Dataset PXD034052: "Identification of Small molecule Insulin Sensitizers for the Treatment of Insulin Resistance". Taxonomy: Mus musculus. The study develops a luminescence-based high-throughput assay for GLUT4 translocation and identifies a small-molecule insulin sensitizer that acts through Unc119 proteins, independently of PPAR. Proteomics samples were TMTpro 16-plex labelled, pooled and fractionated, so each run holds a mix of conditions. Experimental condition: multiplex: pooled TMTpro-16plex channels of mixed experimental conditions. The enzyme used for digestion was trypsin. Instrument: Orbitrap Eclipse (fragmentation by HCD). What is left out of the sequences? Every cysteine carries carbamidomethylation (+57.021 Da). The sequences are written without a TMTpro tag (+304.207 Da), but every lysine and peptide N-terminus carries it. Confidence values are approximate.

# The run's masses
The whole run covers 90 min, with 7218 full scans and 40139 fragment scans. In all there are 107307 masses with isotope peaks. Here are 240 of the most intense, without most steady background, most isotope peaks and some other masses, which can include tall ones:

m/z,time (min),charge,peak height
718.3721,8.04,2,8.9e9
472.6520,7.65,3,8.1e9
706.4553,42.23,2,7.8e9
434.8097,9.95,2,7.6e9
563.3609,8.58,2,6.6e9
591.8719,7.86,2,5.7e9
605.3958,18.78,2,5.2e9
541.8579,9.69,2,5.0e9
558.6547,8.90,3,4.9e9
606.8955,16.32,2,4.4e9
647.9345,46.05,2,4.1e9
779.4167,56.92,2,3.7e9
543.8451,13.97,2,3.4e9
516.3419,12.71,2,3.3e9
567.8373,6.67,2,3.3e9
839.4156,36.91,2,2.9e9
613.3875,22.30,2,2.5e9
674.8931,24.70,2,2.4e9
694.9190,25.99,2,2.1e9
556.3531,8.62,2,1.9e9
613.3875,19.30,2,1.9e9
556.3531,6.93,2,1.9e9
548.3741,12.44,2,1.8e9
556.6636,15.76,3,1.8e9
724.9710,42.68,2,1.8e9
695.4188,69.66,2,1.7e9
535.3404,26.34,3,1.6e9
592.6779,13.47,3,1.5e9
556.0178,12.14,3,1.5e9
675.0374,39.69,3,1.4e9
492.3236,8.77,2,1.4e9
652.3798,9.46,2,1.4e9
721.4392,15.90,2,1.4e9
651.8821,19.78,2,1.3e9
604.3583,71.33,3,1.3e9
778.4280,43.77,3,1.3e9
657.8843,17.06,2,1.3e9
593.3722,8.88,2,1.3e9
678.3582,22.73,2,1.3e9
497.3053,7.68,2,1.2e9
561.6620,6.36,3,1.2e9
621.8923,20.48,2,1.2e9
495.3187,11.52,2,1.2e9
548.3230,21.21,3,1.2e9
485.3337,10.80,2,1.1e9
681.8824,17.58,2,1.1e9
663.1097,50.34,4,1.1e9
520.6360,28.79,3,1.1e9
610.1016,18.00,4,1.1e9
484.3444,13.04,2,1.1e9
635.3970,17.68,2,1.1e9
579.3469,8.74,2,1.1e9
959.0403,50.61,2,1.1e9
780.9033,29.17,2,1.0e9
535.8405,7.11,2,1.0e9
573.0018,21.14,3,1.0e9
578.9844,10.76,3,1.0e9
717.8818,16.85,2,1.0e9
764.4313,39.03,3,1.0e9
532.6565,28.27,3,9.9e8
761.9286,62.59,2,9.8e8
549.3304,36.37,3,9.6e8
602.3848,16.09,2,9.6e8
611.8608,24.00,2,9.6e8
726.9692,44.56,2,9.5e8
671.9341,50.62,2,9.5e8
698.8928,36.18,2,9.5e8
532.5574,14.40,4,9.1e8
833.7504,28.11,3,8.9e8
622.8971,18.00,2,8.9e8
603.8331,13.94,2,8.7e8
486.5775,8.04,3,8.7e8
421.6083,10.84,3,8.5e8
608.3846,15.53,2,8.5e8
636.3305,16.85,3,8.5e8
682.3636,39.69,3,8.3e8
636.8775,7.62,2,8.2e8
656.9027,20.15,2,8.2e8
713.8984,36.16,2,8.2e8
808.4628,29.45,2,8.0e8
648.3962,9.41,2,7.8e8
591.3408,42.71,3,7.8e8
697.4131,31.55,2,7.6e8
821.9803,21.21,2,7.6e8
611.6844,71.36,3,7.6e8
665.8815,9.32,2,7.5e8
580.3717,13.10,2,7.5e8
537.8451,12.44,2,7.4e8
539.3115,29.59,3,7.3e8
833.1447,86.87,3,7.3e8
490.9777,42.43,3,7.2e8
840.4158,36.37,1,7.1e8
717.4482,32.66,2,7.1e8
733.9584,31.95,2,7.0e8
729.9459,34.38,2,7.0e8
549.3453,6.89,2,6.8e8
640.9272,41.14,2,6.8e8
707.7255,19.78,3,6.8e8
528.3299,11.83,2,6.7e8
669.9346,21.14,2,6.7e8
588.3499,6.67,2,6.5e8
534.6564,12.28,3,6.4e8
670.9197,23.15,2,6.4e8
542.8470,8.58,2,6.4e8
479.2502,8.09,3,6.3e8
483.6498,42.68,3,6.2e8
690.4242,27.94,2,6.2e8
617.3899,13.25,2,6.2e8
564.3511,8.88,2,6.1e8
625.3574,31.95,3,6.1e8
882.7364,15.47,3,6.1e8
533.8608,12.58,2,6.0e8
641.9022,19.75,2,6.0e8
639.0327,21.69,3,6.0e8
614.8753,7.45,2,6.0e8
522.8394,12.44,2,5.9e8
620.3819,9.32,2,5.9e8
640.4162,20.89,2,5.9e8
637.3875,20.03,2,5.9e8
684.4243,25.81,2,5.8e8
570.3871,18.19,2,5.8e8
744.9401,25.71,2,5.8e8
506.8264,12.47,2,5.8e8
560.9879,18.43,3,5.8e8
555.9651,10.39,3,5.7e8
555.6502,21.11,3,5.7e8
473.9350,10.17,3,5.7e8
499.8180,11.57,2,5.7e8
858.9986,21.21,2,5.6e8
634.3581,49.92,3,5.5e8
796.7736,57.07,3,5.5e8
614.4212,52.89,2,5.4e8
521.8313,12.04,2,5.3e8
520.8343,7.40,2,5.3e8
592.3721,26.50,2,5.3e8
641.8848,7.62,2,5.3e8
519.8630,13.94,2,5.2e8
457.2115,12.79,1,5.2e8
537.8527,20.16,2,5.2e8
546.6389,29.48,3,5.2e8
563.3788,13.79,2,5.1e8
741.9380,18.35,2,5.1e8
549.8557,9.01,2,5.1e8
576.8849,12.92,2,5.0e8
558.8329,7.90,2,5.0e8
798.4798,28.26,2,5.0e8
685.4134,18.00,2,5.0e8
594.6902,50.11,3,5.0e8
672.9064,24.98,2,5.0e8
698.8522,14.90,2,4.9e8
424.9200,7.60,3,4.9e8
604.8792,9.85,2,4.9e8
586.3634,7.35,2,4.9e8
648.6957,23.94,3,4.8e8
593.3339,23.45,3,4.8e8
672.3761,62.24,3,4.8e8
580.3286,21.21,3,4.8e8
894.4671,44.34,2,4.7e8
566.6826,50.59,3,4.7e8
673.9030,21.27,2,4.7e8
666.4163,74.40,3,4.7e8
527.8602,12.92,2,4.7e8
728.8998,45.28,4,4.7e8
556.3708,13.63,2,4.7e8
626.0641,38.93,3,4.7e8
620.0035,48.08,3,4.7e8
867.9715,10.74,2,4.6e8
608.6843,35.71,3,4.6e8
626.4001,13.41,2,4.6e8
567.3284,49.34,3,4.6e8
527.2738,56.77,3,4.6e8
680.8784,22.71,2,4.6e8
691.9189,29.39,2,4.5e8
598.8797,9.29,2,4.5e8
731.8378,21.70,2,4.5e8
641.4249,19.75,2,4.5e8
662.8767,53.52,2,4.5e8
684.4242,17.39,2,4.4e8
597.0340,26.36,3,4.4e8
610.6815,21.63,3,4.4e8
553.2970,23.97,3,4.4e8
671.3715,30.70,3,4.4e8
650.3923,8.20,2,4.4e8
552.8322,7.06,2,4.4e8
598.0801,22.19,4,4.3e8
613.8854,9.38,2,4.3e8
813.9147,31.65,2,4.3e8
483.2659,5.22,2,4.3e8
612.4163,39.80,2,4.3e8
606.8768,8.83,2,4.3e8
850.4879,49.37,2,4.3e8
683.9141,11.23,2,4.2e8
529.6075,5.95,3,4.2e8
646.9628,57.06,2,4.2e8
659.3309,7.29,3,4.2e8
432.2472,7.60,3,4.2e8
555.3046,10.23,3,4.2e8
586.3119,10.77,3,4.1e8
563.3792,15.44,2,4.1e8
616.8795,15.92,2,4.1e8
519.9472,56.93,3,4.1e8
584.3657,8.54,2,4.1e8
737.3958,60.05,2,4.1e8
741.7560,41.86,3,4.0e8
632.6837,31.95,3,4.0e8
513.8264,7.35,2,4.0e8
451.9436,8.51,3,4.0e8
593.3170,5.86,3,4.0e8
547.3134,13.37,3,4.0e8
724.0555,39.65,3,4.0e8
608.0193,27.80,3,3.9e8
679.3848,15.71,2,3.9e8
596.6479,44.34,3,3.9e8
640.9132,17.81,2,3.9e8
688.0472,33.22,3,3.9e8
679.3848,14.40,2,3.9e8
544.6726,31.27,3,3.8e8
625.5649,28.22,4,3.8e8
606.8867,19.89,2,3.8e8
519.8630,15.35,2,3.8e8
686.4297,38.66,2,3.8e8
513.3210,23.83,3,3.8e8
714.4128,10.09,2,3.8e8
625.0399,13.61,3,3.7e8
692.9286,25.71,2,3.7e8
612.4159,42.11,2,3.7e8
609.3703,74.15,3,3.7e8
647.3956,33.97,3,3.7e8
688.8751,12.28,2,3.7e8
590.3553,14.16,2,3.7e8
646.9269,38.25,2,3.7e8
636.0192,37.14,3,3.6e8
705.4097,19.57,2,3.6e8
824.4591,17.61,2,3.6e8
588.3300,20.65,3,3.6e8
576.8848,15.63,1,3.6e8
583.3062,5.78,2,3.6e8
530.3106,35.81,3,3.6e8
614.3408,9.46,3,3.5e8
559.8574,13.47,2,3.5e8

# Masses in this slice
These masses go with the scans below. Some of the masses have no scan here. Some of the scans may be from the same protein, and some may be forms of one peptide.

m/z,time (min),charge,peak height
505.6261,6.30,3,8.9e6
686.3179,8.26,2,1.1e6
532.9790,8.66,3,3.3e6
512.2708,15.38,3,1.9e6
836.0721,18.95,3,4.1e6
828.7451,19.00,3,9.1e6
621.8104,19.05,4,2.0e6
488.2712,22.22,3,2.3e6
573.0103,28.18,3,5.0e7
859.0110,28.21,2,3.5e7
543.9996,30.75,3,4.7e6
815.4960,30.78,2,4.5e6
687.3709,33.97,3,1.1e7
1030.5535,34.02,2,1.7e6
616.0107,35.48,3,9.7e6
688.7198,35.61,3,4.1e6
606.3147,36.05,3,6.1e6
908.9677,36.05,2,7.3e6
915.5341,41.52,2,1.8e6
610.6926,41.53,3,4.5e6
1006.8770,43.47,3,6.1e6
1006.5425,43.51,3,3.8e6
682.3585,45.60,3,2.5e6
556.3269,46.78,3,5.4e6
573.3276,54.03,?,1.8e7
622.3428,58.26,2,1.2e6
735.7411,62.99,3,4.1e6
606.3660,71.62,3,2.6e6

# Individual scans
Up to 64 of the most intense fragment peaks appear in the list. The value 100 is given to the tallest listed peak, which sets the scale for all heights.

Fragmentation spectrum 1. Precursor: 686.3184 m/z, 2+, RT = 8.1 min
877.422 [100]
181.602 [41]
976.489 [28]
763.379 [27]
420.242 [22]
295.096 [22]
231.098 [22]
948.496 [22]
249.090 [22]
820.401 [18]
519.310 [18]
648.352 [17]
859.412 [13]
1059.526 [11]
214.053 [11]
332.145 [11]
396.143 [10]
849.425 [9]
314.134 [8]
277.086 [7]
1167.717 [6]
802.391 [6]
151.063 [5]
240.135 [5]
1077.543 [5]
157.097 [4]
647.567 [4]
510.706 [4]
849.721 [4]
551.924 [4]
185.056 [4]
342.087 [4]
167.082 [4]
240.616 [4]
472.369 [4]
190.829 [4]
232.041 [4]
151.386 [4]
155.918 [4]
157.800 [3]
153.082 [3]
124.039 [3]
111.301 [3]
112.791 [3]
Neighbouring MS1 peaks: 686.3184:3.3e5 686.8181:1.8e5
Suggested sequence: DVEDGGVTM[+15.9949]E - high, 99%
Annotated peaks:
877.422: b6
976.489: b7
763.379: b4
420.242: b1
295.096: y2
231.098: y2-64
948.496: a7
249.090: int TM[+15.9949]
820.401: b5
519.310: b2
648.352: b3
859.412: b6-18
1059.526: b8-18
332.145: y3-64
396.143: y3
849.425: a6
277.086: y2-18
802.391: b5-18
1077.543: b8
157.097: int GV

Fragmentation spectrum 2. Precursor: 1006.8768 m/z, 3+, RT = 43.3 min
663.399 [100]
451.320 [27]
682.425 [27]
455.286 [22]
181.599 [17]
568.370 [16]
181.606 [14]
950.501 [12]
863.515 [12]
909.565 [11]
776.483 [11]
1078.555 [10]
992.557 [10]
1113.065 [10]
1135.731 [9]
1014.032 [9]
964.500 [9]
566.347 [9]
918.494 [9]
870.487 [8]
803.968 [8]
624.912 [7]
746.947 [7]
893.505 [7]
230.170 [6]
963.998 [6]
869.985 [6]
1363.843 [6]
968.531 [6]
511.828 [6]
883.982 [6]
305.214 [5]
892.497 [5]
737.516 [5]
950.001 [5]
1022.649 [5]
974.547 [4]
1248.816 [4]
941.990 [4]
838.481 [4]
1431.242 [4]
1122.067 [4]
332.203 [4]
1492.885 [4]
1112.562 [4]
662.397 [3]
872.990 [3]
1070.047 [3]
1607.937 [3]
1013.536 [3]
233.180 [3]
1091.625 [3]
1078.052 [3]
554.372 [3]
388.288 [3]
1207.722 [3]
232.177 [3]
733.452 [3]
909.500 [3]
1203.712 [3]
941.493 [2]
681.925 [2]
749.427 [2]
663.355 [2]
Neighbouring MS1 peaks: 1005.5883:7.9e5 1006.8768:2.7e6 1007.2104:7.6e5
Suggested sequence: KGDILLDENCCVESLPDK as its M+1 isotope - high, 99%
Annotated peaks:
663.399: y3
451.320: y1
682.425: b7(2+)
455.286: b3(2+)
568.370: b5(2+)
863.515: y5
909.565: b3
776.483: y4
1078.555: b13(2+) isotope
992.557: y6
1113.065: b14-17(2+)
1135.731: b5
1014.032: b12(2+) isotope
964.500: b11(2+) isotope
566.347: y2
803.968: b9(2+)
624.912: b6(2+)
746.947: b8(2+)
963.998: b11(2+)
1363.843: b7
511.828: b4(2+)
883.982: b10(2+)
305.214: intact tag
737.516: b1
1022.649: b4
974.547: y6-18
1248.816: b6
332.203: y3(2+)
1492.885: b8
1013.536: b12(2+)
1091.625: y7
1078.052: b13(2+)

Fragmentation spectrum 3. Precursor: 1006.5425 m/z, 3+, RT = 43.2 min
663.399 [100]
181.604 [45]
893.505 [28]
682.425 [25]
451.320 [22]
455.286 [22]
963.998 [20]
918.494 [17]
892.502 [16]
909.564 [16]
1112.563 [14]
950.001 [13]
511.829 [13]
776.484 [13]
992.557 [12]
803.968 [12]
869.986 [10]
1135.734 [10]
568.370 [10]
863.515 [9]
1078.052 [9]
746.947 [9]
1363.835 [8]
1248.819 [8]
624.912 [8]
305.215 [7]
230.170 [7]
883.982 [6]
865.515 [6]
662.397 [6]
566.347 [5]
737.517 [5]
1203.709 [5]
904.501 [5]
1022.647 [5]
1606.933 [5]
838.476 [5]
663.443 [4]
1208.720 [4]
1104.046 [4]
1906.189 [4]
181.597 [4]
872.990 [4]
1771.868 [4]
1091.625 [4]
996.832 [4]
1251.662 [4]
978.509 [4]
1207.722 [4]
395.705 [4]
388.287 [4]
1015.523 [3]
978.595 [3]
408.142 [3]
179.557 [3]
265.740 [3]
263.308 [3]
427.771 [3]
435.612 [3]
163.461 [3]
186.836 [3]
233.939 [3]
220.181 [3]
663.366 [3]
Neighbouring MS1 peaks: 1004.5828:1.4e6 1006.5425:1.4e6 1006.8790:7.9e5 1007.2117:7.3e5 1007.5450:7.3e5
Suggested sequence: KGDILLDENCCVESLPDK - high, 99%
Annotated peaks:
663.399: y3
682.425: b7(2+)
451.320: y1
455.286: b3(2+)
963.998: b11(2+)
909.564: b3
511.829: b4(2+)
776.484: y4
992.557: y6
803.968: b9(2+)
1135.734: b5
568.370: b5(2+)
863.515: y5
1078.052: b13(2+)
746.947: b8(2+)
1363.835: b7
1248.819: b6
624.912: b6(2+)
305.215: intact tag
883.982: b10(2+)
566.347: y2
737.517: b1
1022.647: b4
1606.933: b9
1091.625: y7
1251.662: y8

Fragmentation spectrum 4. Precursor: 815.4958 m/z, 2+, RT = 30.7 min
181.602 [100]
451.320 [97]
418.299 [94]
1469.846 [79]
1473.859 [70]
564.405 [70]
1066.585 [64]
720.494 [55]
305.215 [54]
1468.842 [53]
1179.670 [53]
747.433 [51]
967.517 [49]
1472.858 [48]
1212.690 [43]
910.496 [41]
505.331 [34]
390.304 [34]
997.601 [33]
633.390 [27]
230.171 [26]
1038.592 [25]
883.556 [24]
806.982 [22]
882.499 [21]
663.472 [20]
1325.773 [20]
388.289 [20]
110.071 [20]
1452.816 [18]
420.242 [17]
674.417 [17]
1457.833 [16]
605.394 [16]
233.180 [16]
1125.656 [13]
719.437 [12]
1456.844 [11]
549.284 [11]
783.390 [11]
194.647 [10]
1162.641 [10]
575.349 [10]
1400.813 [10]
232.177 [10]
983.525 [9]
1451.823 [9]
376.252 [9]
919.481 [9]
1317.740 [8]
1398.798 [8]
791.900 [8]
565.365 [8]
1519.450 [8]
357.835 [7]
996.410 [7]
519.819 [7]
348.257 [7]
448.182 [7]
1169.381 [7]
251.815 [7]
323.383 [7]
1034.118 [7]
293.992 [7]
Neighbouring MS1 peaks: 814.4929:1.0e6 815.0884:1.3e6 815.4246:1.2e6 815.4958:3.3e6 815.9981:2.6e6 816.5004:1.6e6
Suggested sequence: LSQNYGVLK - high, 99%
Annotated peaks:
451.320: y1
418.299: b1
564.405: y2
1066.585: b7
720.494: y4
305.215: intact tag
1179.670: b8
747.433: b4
967.517: b6
1212.690: y8
910.496: b5
505.331: b2
390.304: a1
997.601: y6
633.390: b3
1038.592: a7
883.556: y5
806.982: p-17(2+)
882.499: a5
663.472: y3
605.394: a3
1125.656: y7
719.437: a4
1162.641: b8-17

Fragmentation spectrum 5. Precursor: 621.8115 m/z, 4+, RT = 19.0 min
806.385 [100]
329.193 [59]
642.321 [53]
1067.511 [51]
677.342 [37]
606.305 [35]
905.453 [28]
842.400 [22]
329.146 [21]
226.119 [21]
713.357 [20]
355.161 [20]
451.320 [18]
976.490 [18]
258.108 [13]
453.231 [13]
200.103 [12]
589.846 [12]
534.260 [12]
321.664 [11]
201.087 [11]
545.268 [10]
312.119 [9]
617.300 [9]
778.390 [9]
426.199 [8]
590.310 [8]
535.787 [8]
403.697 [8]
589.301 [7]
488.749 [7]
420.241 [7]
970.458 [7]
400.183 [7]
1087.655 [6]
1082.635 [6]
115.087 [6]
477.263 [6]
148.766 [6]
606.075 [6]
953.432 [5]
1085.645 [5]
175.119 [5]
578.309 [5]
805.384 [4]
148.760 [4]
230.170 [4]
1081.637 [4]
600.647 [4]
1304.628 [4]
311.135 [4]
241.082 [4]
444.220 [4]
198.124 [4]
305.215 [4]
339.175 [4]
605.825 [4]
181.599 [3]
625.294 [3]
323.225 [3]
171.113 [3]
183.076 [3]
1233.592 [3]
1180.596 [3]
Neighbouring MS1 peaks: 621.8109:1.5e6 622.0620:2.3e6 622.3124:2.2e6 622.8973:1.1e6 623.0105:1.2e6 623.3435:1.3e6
Suggested sequence: DGEAEVAQEAIPQEAPTDGPR - high, 99%
Annotated peaks:
806.385: b5
329.193: y3
642.321: y6
1067.511: y10
677.342: b4
606.305: b3
905.453: b6
842.400: y8
329.146: int AQE
226.119: int PQ
713.357: y7
355.161: int PQE
976.490: b7
258.108: int QE
200.103: int AQ
534.260: y10(2+)
321.664: y6(2+)
201.087: int EA
545.268: y5
778.390: a5
426.199: int PQEA
420.241: b1
970.458: y9
400.183: int AQEA
477.263: b2
953.432: y9-17
175.119: y1
578.309: a3
1304.628: b10
311.135: int AQE-18
444.220: y4
198.124: int PQ-28
305.215: intact tag
625.294: y6-17
171.113: int VA
183.076: int EA-18
1233.592: b9
1180.596: y11

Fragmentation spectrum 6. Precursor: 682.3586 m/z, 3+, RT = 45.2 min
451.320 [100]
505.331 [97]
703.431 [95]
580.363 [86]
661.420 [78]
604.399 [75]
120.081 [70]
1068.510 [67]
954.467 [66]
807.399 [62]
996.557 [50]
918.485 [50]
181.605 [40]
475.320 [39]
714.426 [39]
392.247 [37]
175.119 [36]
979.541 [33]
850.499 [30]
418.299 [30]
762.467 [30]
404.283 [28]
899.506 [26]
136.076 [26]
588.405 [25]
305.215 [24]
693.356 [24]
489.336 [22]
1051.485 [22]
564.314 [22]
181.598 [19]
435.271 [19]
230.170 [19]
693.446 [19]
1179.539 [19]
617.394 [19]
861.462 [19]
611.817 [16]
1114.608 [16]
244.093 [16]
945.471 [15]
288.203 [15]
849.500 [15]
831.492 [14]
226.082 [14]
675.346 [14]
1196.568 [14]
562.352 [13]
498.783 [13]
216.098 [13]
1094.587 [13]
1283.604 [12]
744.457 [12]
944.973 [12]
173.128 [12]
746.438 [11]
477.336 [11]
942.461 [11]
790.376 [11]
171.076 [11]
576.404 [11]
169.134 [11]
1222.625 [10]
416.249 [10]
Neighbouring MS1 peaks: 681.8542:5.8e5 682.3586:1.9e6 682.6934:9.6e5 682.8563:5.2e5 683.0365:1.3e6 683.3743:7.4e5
Suggested sequence: SLVGTSQNFNEEFLR - high, 99%
Annotated peaks:
505.331: b2
661.420: b4
604.399: b3
120.081: Imm-F
1068.510: y8
954.467: y7
807.399: y6
392.247: b1
175.119: y1
762.467: b5
305.215: intact tag
693.356: y5
1051.485: y8-17
564.314: y4
435.271: y3
1179.539: y9-17
244.093: int NE
288.203: y2
849.500: b6
831.492: b6-18
226.082: int NE-18
675.346: y5-18
1196.568: y9
216.098: int SQ
1283.604: y10
744.457: b5-18
477.336: a2
790.376: y6-17
576.404: a3

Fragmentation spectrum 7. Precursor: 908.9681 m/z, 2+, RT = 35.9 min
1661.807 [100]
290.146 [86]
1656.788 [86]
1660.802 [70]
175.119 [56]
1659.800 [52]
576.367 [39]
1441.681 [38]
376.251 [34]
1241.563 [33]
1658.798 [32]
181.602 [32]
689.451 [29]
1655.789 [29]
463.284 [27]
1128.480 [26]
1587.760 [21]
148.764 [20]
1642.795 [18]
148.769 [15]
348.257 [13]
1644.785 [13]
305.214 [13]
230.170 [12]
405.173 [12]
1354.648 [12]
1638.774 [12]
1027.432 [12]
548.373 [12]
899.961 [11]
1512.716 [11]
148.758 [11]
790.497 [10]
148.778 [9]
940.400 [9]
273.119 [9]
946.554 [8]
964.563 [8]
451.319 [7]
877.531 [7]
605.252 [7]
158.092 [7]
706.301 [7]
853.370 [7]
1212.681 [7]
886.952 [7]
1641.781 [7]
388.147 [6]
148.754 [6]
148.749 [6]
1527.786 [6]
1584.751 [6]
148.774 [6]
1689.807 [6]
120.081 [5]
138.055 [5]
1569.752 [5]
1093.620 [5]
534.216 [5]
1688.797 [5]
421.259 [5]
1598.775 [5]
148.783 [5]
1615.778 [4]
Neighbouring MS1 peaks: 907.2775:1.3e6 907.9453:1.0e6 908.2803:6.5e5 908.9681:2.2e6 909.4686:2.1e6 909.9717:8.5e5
Suggested sequence: ASILTSSFTAEDDR - high, 99%
Annotated peaks:
290.146: y2
175.119: y1
576.367: b3
1441.681: y13
376.251: b1
1241.563: y11
689.451: b4
463.284: b2
1128.480: y10
348.257: a1
305.214: intact tag
405.173: y3
1354.648: y12
1027.432: y9
548.373: a3
899.961: p-18(2+)
790.497: b5
940.400: y8
273.119: y2-17
946.554: b7-18
964.563: b7
877.531: b6
605.252: y5
158.092: y1-17
706.301: y6
853.370: y7
1212.681: b9
388.147: y3-17
1527.786: b12
120.081: Imm-F
1093.620: b8-18
534.216: y4

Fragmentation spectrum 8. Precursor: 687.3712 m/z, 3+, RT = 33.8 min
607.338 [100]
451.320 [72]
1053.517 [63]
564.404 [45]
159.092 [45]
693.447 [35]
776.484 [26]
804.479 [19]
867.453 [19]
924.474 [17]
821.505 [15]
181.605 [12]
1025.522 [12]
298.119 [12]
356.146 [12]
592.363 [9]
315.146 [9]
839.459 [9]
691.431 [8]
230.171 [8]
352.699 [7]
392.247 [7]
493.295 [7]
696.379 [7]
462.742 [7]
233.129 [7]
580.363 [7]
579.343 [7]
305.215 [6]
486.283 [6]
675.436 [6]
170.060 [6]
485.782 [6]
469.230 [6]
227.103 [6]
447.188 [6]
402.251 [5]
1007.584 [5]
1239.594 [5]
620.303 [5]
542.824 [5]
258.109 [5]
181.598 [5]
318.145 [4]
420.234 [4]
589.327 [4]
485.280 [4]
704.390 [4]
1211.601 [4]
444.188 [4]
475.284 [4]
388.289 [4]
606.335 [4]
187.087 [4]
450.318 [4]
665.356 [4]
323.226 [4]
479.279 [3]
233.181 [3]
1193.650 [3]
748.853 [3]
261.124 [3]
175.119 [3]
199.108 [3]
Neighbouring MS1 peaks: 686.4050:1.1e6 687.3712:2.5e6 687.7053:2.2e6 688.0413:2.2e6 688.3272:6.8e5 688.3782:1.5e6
Suggested sequence: STNPYGEWQEIK - high, 99%
Annotated peaks:
607.338: b3
451.320: y1
1053.517: b7
564.404: y2
159.092: Imm-W
693.447: y3
804.479: y4-17
867.453: b5
924.474: b6
821.505: y4
1025.522: a7
315.146: int WQ
839.459: a5
392.247: b1
493.295: b2
233.129: int PY-28
579.343: a3
305.215: intact tag
675.436: y3-18
447.188: int PYGE
402.251: y4-18(2+)
1007.584: y5
1239.594: b8
258.109: int QE
318.145: int PYG
589.327: b3-18
704.390: b4
1211.601: a8
444.188: int EWQ
475.284: b2-18
1193.650: y7
261.124: int PY

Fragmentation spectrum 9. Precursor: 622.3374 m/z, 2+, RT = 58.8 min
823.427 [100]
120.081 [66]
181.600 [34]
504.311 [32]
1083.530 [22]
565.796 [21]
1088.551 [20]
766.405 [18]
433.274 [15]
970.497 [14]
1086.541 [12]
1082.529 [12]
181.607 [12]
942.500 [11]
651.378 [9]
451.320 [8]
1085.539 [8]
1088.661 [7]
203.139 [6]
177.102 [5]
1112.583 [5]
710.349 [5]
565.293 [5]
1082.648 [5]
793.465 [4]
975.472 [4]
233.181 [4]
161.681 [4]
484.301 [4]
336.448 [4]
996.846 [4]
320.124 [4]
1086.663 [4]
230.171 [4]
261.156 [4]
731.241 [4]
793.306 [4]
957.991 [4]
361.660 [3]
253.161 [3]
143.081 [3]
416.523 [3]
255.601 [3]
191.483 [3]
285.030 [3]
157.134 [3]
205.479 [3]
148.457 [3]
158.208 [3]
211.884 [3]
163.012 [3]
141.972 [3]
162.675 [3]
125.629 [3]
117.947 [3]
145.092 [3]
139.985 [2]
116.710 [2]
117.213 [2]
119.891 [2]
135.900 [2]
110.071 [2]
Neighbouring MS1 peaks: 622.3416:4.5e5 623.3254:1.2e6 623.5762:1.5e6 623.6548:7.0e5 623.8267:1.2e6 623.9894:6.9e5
Suggested sequence: QAFDGFAAL - high, 99%
Annotated peaks:
823.427: b5
120.081: Imm-F
504.311: b2
766.405: b4
433.274: b1
970.497: b6
942.500: a6
651.378: b3
203.139: y2
320.124: int FDG
143.081: int AA

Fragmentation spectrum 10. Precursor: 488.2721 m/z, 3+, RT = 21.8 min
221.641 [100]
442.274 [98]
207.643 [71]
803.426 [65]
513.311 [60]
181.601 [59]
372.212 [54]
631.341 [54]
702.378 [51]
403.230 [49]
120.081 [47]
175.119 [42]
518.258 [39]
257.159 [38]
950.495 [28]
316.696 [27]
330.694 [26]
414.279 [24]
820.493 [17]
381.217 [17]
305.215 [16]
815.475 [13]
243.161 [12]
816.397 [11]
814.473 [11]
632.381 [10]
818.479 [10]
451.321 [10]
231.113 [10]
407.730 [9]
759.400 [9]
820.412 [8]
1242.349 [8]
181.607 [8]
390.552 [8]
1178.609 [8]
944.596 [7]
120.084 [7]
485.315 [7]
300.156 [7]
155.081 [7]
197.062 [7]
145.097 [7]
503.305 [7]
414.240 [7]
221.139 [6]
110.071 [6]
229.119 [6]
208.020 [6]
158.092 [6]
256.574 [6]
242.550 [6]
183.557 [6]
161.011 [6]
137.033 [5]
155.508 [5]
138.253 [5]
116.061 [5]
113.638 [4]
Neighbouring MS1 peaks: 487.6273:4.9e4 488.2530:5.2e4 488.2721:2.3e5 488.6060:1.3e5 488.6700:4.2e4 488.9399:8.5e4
Suggested sequence: HAFTALDLDR - high, 99%
Annotated peaks:
221.641: b1(2+)
442.274: b1
803.426: y7
513.311: b2
372.212: b4-18(2+)
631.341: y5
702.378: y6
403.230: y3
120.081: Imm-F
175.119: y1
518.258: y4
257.159: b2(2+)
950.495: y8
330.694: b3(2+)
414.279: a1
381.217: b4(2+)
305.215: intact tag
632.381: a3
407.730: b5-18(2+)
485.315: a2
300.156: int ALD
110.071: Imm-H
229.119: int LD
158.092: y1-17

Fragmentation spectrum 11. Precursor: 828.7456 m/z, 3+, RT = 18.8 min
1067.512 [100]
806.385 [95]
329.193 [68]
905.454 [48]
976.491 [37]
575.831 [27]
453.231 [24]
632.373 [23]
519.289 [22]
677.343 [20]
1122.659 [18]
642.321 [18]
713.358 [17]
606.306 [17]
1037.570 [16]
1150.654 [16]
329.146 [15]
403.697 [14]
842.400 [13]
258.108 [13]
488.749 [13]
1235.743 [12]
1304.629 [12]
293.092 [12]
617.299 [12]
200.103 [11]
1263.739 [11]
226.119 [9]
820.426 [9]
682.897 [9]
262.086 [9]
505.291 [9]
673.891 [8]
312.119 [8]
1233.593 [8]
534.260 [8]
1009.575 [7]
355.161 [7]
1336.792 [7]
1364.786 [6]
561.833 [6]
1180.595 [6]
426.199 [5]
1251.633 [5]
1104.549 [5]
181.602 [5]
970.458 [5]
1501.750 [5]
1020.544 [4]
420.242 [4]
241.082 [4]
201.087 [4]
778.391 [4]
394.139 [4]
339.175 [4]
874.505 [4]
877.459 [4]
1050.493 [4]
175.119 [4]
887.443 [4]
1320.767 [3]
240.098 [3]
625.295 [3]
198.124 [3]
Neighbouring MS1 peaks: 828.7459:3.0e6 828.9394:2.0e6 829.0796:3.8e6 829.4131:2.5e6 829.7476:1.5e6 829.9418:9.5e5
The same neutral mass as scan 5, in a different charge state and at about the same time. Shared peaks include scan 5's y3, y6, y7, y8, y9, y10, y10(2+) and y11.
Suggested sequence: DGEAEVAQEAIPQEAPTDGPR - high, 99%
Annotated peaks:
1067.512: y10
806.385: b5
329.193: y3
905.454: b6
976.491: b7
677.343: b4
642.321: y6
713.358: y7
606.306: b3
329.146: int AQE
842.400: y8
258.108: int QE
1304.629: b10
200.103: int AQ
226.119: int PQ
1233.593: b9
534.260: y10(2+)
355.161: int PQE
1180.595: y11
426.199: int PQEA
1251.633: y12
1104.549: b8
970.458: y9
420.242: b1
201.087: int EA
778.391: a5
877.459: a6
1050.493: y10-17
175.119: y1
887.443: b6-18
240.098: int QE-18
625.295: y6-17
198.124: int PQ-28

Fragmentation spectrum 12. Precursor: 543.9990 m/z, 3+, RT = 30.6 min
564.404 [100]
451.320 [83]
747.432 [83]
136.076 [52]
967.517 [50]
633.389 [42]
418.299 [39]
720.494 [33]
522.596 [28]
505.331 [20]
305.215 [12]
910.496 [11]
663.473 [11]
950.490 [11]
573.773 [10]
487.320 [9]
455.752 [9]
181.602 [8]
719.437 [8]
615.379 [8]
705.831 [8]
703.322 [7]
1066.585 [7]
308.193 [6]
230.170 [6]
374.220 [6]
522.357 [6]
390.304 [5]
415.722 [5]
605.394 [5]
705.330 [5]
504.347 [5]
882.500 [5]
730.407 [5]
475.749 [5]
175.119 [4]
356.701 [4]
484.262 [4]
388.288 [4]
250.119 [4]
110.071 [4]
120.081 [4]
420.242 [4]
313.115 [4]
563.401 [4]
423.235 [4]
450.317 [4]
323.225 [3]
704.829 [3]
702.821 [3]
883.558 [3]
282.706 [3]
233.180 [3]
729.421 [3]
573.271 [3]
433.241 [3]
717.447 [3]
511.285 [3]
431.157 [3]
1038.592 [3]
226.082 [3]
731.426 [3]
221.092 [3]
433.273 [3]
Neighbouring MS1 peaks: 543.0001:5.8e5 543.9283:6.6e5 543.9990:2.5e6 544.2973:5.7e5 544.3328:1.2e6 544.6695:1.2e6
The same neutral mass as scan 4, in a different charge state and at about the same time. Shared peaks include scan 4's b5, b6, b7, y1, y2, y3, y4 and y5.
Suggested sequence: LSQNYGVLK - high, 99%
Annotated peaks:
564.404: y2
451.320: y1
747.432: b4
136.076: Imm-Y
967.517: b6
633.389: b3
418.299: b1
720.494: y4
505.331: b2
305.215: intact tag
910.496: b5
663.473: y3
950.490: b6-17
487.320: b2-18
719.437: a4
615.379: b3-18
1066.585: b7
390.304: a1
605.394: a3
882.500: a5
730.407: b4-17
883.558: y5
282.706: y2(2+)
729.421: b4-18
1038.592: a7
221.092: int YG

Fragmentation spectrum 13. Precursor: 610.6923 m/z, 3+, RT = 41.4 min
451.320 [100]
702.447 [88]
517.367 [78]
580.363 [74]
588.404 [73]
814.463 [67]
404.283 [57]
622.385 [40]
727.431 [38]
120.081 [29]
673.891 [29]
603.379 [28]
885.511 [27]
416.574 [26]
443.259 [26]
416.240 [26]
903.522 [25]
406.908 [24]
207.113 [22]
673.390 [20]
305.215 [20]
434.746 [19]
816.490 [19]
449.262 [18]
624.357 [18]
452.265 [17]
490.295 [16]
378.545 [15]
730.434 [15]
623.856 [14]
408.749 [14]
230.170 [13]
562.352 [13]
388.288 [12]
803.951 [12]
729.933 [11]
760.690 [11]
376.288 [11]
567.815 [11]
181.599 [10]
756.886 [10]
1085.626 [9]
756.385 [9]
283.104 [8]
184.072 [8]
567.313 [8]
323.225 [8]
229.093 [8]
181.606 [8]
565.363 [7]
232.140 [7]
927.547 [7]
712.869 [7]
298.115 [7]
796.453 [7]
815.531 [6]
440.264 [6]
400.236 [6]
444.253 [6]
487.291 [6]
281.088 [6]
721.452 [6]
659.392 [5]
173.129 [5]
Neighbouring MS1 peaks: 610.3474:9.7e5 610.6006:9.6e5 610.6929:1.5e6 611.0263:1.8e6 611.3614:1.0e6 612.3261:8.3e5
Suggested sequence: VLANNSLSFEK - high, 99%
Annotated peaks:
451.320: y1
702.447: b4
517.367: b2
580.363: y2
588.404: b3
814.463: y4
404.283: b1
727.431: y3
120.081: Imm-F
885.511: b6-18
903.522: b6
305.215: intact tag
816.490: b5
562.352: y2-18
376.288: a1
1085.626: b8-18
229.093: int NN
927.547: y5
796.453: y4-18

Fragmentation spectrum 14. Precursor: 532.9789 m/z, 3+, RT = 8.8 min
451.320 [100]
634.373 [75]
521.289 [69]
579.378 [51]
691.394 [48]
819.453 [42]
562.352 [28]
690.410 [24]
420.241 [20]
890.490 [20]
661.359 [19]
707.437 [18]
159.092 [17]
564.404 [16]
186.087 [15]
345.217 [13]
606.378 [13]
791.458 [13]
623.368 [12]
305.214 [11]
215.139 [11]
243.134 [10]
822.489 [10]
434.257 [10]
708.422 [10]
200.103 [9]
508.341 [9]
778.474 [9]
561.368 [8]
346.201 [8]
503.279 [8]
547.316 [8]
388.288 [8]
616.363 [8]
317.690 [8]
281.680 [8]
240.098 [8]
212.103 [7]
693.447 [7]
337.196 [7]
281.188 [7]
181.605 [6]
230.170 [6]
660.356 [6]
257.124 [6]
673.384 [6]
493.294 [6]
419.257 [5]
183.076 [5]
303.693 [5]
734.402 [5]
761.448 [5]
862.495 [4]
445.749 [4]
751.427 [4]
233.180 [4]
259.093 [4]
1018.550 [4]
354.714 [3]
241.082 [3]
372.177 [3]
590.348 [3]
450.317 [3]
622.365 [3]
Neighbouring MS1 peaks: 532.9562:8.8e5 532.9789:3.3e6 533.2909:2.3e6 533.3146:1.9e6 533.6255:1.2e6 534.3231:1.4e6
Suggested sequence: DTLGQAQQK - high, 99%
Annotated peaks:
451.320: y1
634.373: b3
521.289: b2
579.378: y2
691.394: b4
819.453: b5
562.352: y2-17
690.410: y3-17
420.241: b1
890.490: b6
707.437: y3
186.087: int GQ
606.378: a3
791.458: a5
305.214: intact tag
215.139: int TL
200.103: int QA
778.474: y4
561.368: y2-18
503.279: b2-18
616.363: b3-18
281.680: y2-17(2+)
257.124: int QQ
673.384: b4-18
493.294: a2
761.448: y4-17
862.495: a6
1018.550: b7

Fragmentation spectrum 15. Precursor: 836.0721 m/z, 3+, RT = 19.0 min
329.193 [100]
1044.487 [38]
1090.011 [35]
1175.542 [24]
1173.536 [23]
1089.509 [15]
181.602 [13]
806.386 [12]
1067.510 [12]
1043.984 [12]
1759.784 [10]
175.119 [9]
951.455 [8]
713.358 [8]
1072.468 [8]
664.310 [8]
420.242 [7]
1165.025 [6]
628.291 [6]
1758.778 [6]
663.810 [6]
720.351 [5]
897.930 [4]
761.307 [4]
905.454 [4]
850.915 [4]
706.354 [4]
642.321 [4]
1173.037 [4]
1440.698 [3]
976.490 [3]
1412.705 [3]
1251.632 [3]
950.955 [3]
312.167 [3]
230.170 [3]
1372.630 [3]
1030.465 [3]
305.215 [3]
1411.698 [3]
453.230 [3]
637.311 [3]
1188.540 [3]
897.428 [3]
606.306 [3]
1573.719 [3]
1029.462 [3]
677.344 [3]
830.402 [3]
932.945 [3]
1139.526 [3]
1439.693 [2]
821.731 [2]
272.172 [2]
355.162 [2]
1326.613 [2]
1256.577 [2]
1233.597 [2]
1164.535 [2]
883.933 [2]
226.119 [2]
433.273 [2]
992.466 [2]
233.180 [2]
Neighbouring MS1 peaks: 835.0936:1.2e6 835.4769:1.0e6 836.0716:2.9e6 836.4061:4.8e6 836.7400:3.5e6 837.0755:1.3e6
Relative to scan 5, this peptide measures about 21.98 Da heavier. Shared peaks include that scan's b5, b6, b7, y1, y3, y6, y7 and y10. Moved by the same mass: that scan's b10 to 1326.613.
Suggested sequence: DGEAEVAQEAIPQEAPTDGPR, carrying a sodium ion in place of a proton (+21.982 Da) at an undetermined site - fairly high, 90%
Annotated peaks:
329.193: y3
806.386: b5
1067.510: y10
1043.984: y20(2+)
175.119: y1
713.358: y7
420.242: b1
905.454: b6
850.915: y16(2+)
642.321: y6
1440.698: b11 isotope
976.490: b7
1412.705: a11 isotope
1251.632: y12
950.955: y18(2+)
312.167: y3-17
305.215: intact tag
1411.698: a11
606.306: b3
677.344: b4
830.402: p-17(3+)
1439.693: b11
272.172: y2
355.162: int PQE
1326.613: b10
226.119: int PQ

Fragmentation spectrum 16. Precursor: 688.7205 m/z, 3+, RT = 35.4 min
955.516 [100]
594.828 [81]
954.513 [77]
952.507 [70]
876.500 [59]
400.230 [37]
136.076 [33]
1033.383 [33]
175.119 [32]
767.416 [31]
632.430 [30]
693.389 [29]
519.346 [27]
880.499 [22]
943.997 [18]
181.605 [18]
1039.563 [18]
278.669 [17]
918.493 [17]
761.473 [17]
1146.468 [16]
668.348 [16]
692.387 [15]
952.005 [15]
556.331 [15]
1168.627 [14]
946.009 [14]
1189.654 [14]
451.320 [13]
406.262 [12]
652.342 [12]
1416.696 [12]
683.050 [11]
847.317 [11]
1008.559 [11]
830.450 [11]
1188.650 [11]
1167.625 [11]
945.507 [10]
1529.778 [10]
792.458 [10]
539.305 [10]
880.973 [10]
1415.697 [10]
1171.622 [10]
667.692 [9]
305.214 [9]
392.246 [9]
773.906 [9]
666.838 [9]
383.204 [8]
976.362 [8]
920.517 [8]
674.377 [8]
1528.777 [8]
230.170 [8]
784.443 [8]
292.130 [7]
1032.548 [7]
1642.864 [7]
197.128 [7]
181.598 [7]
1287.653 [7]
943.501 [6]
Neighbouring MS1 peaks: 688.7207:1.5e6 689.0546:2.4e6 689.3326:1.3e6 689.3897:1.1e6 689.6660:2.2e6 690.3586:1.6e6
Suggested sequence: TLLEDYQIVERPQR - high, 99%
Annotated peaks:
594.828: y9(2+)
876.500: b5
400.230: y3
136.076: Imm-Y
175.119: y1
767.416: y6-17
632.430: b3
519.346: b2
880.499: y7-17
1039.563: b6
278.669: y4(2+)
761.473: b4
668.348: y5-17
556.331: y4
1168.627: b7 isotope
1189.654: y9 isotope
406.262: b1
652.342: y10(2+)
1416.696: y11-17 isotope
683.050: p-17(3+)
1008.559: y8-17
1188.650: y9
1167.625: b7
1529.778: y12-17 isotope
539.305: y4-17
1415.697: y11-17
1171.622: y9-17
305.214: intact tag
383.204: y3-17
1528.777: y12-17
784.443: y6
292.130: int YQ

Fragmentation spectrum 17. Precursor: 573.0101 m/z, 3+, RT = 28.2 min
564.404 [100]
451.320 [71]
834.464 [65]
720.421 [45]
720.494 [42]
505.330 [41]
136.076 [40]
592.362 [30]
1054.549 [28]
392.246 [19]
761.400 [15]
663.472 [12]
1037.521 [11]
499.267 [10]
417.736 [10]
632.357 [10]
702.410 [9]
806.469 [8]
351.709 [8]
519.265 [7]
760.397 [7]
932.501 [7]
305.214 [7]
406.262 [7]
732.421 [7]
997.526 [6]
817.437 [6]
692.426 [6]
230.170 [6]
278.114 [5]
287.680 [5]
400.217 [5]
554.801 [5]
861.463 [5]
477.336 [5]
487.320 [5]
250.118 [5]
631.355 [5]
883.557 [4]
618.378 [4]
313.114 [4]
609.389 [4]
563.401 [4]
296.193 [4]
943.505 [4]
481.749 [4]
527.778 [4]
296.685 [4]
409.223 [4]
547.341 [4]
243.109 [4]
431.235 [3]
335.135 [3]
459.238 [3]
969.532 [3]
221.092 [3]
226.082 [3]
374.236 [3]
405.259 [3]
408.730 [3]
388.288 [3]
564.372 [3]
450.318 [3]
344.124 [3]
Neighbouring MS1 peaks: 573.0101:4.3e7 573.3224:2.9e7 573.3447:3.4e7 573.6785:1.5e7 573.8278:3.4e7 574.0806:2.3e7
Against scan 4, this peptide measures about 87.03 Da heavier. Recurring here: that scan's y1, y2, y3, y4 and y5. Moved by the same mass: scan 4's b1 to 505.330 (b2 here), b2 to 592.362 (b3 here), b3 to 720.421 (b4 here), b4 to 834.464 (b5 here), b5 to 997.526 (b6 here).
Suggested sequence: SLSQNYGVLK - high, 99%
Annotated peaks:
564.404: y2
451.320: y1
834.464: b5
720.421: b4
720.494: y4
505.330: b2
136.076: Imm-Y
592.362: b3
1054.549: b7
392.246: b1
663.472: y3
1037.521: b7-17
702.410: b4-18
806.469: a5
305.214: intact tag
997.526: b6
817.437: b5-17
692.426: a4
278.114: int NY
477.336: a2
487.320: b2-18
250.118: int NY-28
883.557: y5
243.109: int QN
335.135: int NYG
969.532: a6
221.092: int YG
564.372: a3

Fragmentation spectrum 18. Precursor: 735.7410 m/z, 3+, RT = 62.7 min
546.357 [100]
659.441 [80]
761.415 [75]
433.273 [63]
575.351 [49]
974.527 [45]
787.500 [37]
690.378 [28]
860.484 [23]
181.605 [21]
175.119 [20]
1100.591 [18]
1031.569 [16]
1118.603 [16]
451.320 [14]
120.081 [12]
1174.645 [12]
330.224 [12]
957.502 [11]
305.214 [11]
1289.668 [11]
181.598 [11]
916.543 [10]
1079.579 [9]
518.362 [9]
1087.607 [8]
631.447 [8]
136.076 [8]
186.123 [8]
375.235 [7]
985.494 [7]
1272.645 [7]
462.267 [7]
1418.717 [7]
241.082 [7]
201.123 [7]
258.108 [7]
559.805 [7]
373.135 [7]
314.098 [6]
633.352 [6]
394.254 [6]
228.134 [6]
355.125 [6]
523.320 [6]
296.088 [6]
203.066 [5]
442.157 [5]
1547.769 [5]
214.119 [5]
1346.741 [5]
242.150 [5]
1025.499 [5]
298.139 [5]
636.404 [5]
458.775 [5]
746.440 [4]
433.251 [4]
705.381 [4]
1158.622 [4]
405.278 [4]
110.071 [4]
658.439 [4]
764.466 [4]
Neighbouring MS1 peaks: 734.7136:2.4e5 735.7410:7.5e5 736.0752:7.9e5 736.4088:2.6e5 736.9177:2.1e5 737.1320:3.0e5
Suggested sequence: QLLQEDSLNVADLSSLR - high, 99%
Annotated peaks:
546.357: b2
659.441: b3
761.415: y7
433.273: b1
575.351: y5
974.527: y9
787.500: b4
690.378: y6
860.484: y8
175.119: y1
1100.591: b7-18
1031.569: b6
1118.603: b7
1174.645: y11
957.502: y9-17
305.214: intact tag
1289.668: y12
916.543: b5
518.362: a2
1087.607: y10
631.447: a3
186.123: int NV-28
375.235: y3
1272.645: y12-17
462.267: y4
1418.717: y13
201.123: int SL
258.108: int QE
373.135: int QED
228.134: int LN
355.125: int QED-18
203.066: int DS
214.119: int NV
242.150: int LQ
405.278: a1

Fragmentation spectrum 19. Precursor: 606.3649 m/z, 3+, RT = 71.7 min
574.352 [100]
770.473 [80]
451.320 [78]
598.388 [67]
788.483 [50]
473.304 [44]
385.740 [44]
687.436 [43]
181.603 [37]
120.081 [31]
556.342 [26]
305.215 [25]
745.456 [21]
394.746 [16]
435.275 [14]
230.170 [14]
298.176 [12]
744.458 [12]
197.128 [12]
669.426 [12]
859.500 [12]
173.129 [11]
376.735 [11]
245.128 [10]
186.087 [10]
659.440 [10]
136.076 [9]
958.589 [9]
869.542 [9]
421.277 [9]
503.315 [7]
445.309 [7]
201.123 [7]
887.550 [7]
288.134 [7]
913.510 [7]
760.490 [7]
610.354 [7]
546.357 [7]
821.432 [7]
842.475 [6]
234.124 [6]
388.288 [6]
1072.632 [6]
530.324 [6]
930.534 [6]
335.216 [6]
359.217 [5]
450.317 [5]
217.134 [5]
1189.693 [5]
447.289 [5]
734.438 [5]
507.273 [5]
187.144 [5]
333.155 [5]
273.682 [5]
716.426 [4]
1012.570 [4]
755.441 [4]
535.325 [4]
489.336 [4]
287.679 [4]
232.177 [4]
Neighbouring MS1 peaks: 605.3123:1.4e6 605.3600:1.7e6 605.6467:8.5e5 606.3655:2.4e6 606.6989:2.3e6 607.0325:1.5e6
Suggested sequence: PATLTVANFFK - high, 99%
Annotated peaks:
574.352: b3
770.473: b5-18
451.320: y1
598.388: y2
788.483: b5
473.304: b2
687.436: b4
120.081: Imm-F
556.342: b3-18
305.215: intact tag
745.456: y3
669.426: b4-18
859.500: y4
173.129: int TV-28
186.087: int AN
659.440: a4
958.589: b7
869.542: b6-18
445.309: a2
201.123: int TV
887.550: b6
913.510: y5-17
760.490: a5
546.357: a3
842.475: y4-17
1072.632: b8
930.534: y5
333.155: int ANF
1012.570: y6-17

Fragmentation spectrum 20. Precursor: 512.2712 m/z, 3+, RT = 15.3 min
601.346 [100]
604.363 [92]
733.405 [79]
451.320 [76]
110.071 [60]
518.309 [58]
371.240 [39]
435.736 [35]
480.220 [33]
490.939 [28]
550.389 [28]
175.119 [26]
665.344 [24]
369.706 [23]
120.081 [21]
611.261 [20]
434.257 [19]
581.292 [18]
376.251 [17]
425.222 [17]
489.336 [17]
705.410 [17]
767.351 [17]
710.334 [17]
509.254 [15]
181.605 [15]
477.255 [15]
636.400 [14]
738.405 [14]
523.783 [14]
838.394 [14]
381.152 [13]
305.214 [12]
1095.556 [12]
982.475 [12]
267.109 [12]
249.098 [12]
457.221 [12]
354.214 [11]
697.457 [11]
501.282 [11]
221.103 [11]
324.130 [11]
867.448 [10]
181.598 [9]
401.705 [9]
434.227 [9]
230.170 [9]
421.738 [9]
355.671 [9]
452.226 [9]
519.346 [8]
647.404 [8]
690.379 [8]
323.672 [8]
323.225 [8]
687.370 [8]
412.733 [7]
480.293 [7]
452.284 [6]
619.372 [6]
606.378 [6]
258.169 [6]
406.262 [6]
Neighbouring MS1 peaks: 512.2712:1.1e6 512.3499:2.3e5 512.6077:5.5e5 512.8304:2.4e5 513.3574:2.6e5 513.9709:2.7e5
Suggested sequence: ALDEHM[+15.9949]FPVR - high, 99%
Annotated peaks:
601.346: y5-64
604.363: b3
733.405: b4
110.071: Imm-H
518.309: y4
371.240: y3
435.736: b5(2+)
490.939: p-64(3+)
175.119: y1
665.344: y5
369.706: y6-64(2+)
120.081: Imm-F
376.251: b1
489.336: b2
705.410: a4
509.254: b6(2+)
738.405: y6-64
305.214: intact tag
1095.556: y9-64
982.475: y8-64
267.109: int EH
249.098: int EH-18
457.221: y7-18(2+)
354.214: y3-17
501.282: y4-17
867.448: y7-64
401.705: y6(2+)

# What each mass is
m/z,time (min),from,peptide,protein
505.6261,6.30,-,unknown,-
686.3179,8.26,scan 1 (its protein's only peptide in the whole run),DVEDGGVTM[+15.9949]E,Bysl (rests on one peptide)
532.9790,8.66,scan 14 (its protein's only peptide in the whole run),DTLGQAQQK,Calcoco1 (rests on one peptide)
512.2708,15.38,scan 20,ALDEHM[+15.9949]FPVR,Dock7
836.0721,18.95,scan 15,"DGEAEVAQEAIPQEAPTDGPR and a sodium ion in place of a proton (+21.982 Da), position not fixed by the fragments",Ehbp1l1
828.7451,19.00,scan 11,DGEAEVAQEAIPQEAPTDGPR,Ehbp1l1
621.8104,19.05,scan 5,DGEAEVAQEAIPQEAPTDGPR,Ehbp1l1
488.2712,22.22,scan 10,HAFTALDLDR,Swap70
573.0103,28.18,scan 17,SLSQNYGVLK,Prdx2
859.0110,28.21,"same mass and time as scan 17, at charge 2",SLSQNYGVLK,Prdx2
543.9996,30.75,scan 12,LSQNYGVLK,Prdx2
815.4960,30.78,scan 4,LSQNYGVLK,Prdx2
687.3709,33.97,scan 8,STNPYGEWQEIK,Wbp4
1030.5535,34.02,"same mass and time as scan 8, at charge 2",STNPYGEWQEIK,Wbp4
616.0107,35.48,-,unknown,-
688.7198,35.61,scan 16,TLLEDYQIVERPQR,Spart
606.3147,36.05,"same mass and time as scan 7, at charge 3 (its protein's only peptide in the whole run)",ASILTSSFTAEDDR,Nek3 (rests on one peptide)
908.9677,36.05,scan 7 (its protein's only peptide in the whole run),ASILTSSFTAEDDR,Nek3 (rests on one peptide)
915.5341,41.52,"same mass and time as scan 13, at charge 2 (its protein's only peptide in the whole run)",VLANNSLSFEK,Srp72 (rests on one peptide)
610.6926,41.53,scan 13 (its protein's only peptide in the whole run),VLANNSLSFEK,Srp72 (rests on one peptide)
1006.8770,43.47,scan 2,KGDILLDENCCVESLPDK as its M+1 isotope,Swap70
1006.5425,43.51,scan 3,KGDILLDENCCVESLPDK,Swap70
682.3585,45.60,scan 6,SLVGTSQNFNEEFLR,Dock7
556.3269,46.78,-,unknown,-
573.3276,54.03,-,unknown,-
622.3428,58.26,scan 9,QAFDGFAAL,Ehbp1l1
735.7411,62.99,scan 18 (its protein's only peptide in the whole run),QLLQEDSLNVADLSSLR,Psme2 (rests on one peptide)
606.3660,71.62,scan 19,PATLTVANFFK,Dock7

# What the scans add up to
- Scans 2, 3 and 10: 2 peptides of Switch-associated protein 70 (Swap70, Q6A028). These scans cover residues 14-23 and 251-268 of its 585 residues.
- Scans 4, 12 and 17: 2 peptides of Peroxiredoxin-2 (Prdx2, Q61171). These scans cover residues 110-119 of its 198 residues.
- Scans 5, 9, 11 and 15: 2 peptides of EH domain-binding protein 1-like protein 1 (Ehbp1l1, Q99MS7). These scans cover residues 1274-1282 and 1394-1414 of its 1716 residues.
- Scans 6, 19 and 20: 3 peptides of Dedicator of cytokinesis protein 7 (Dock7, Q8R1A4). These scans cover residues 464-474, 746-755 and 1593-1607 of its 2130 residues.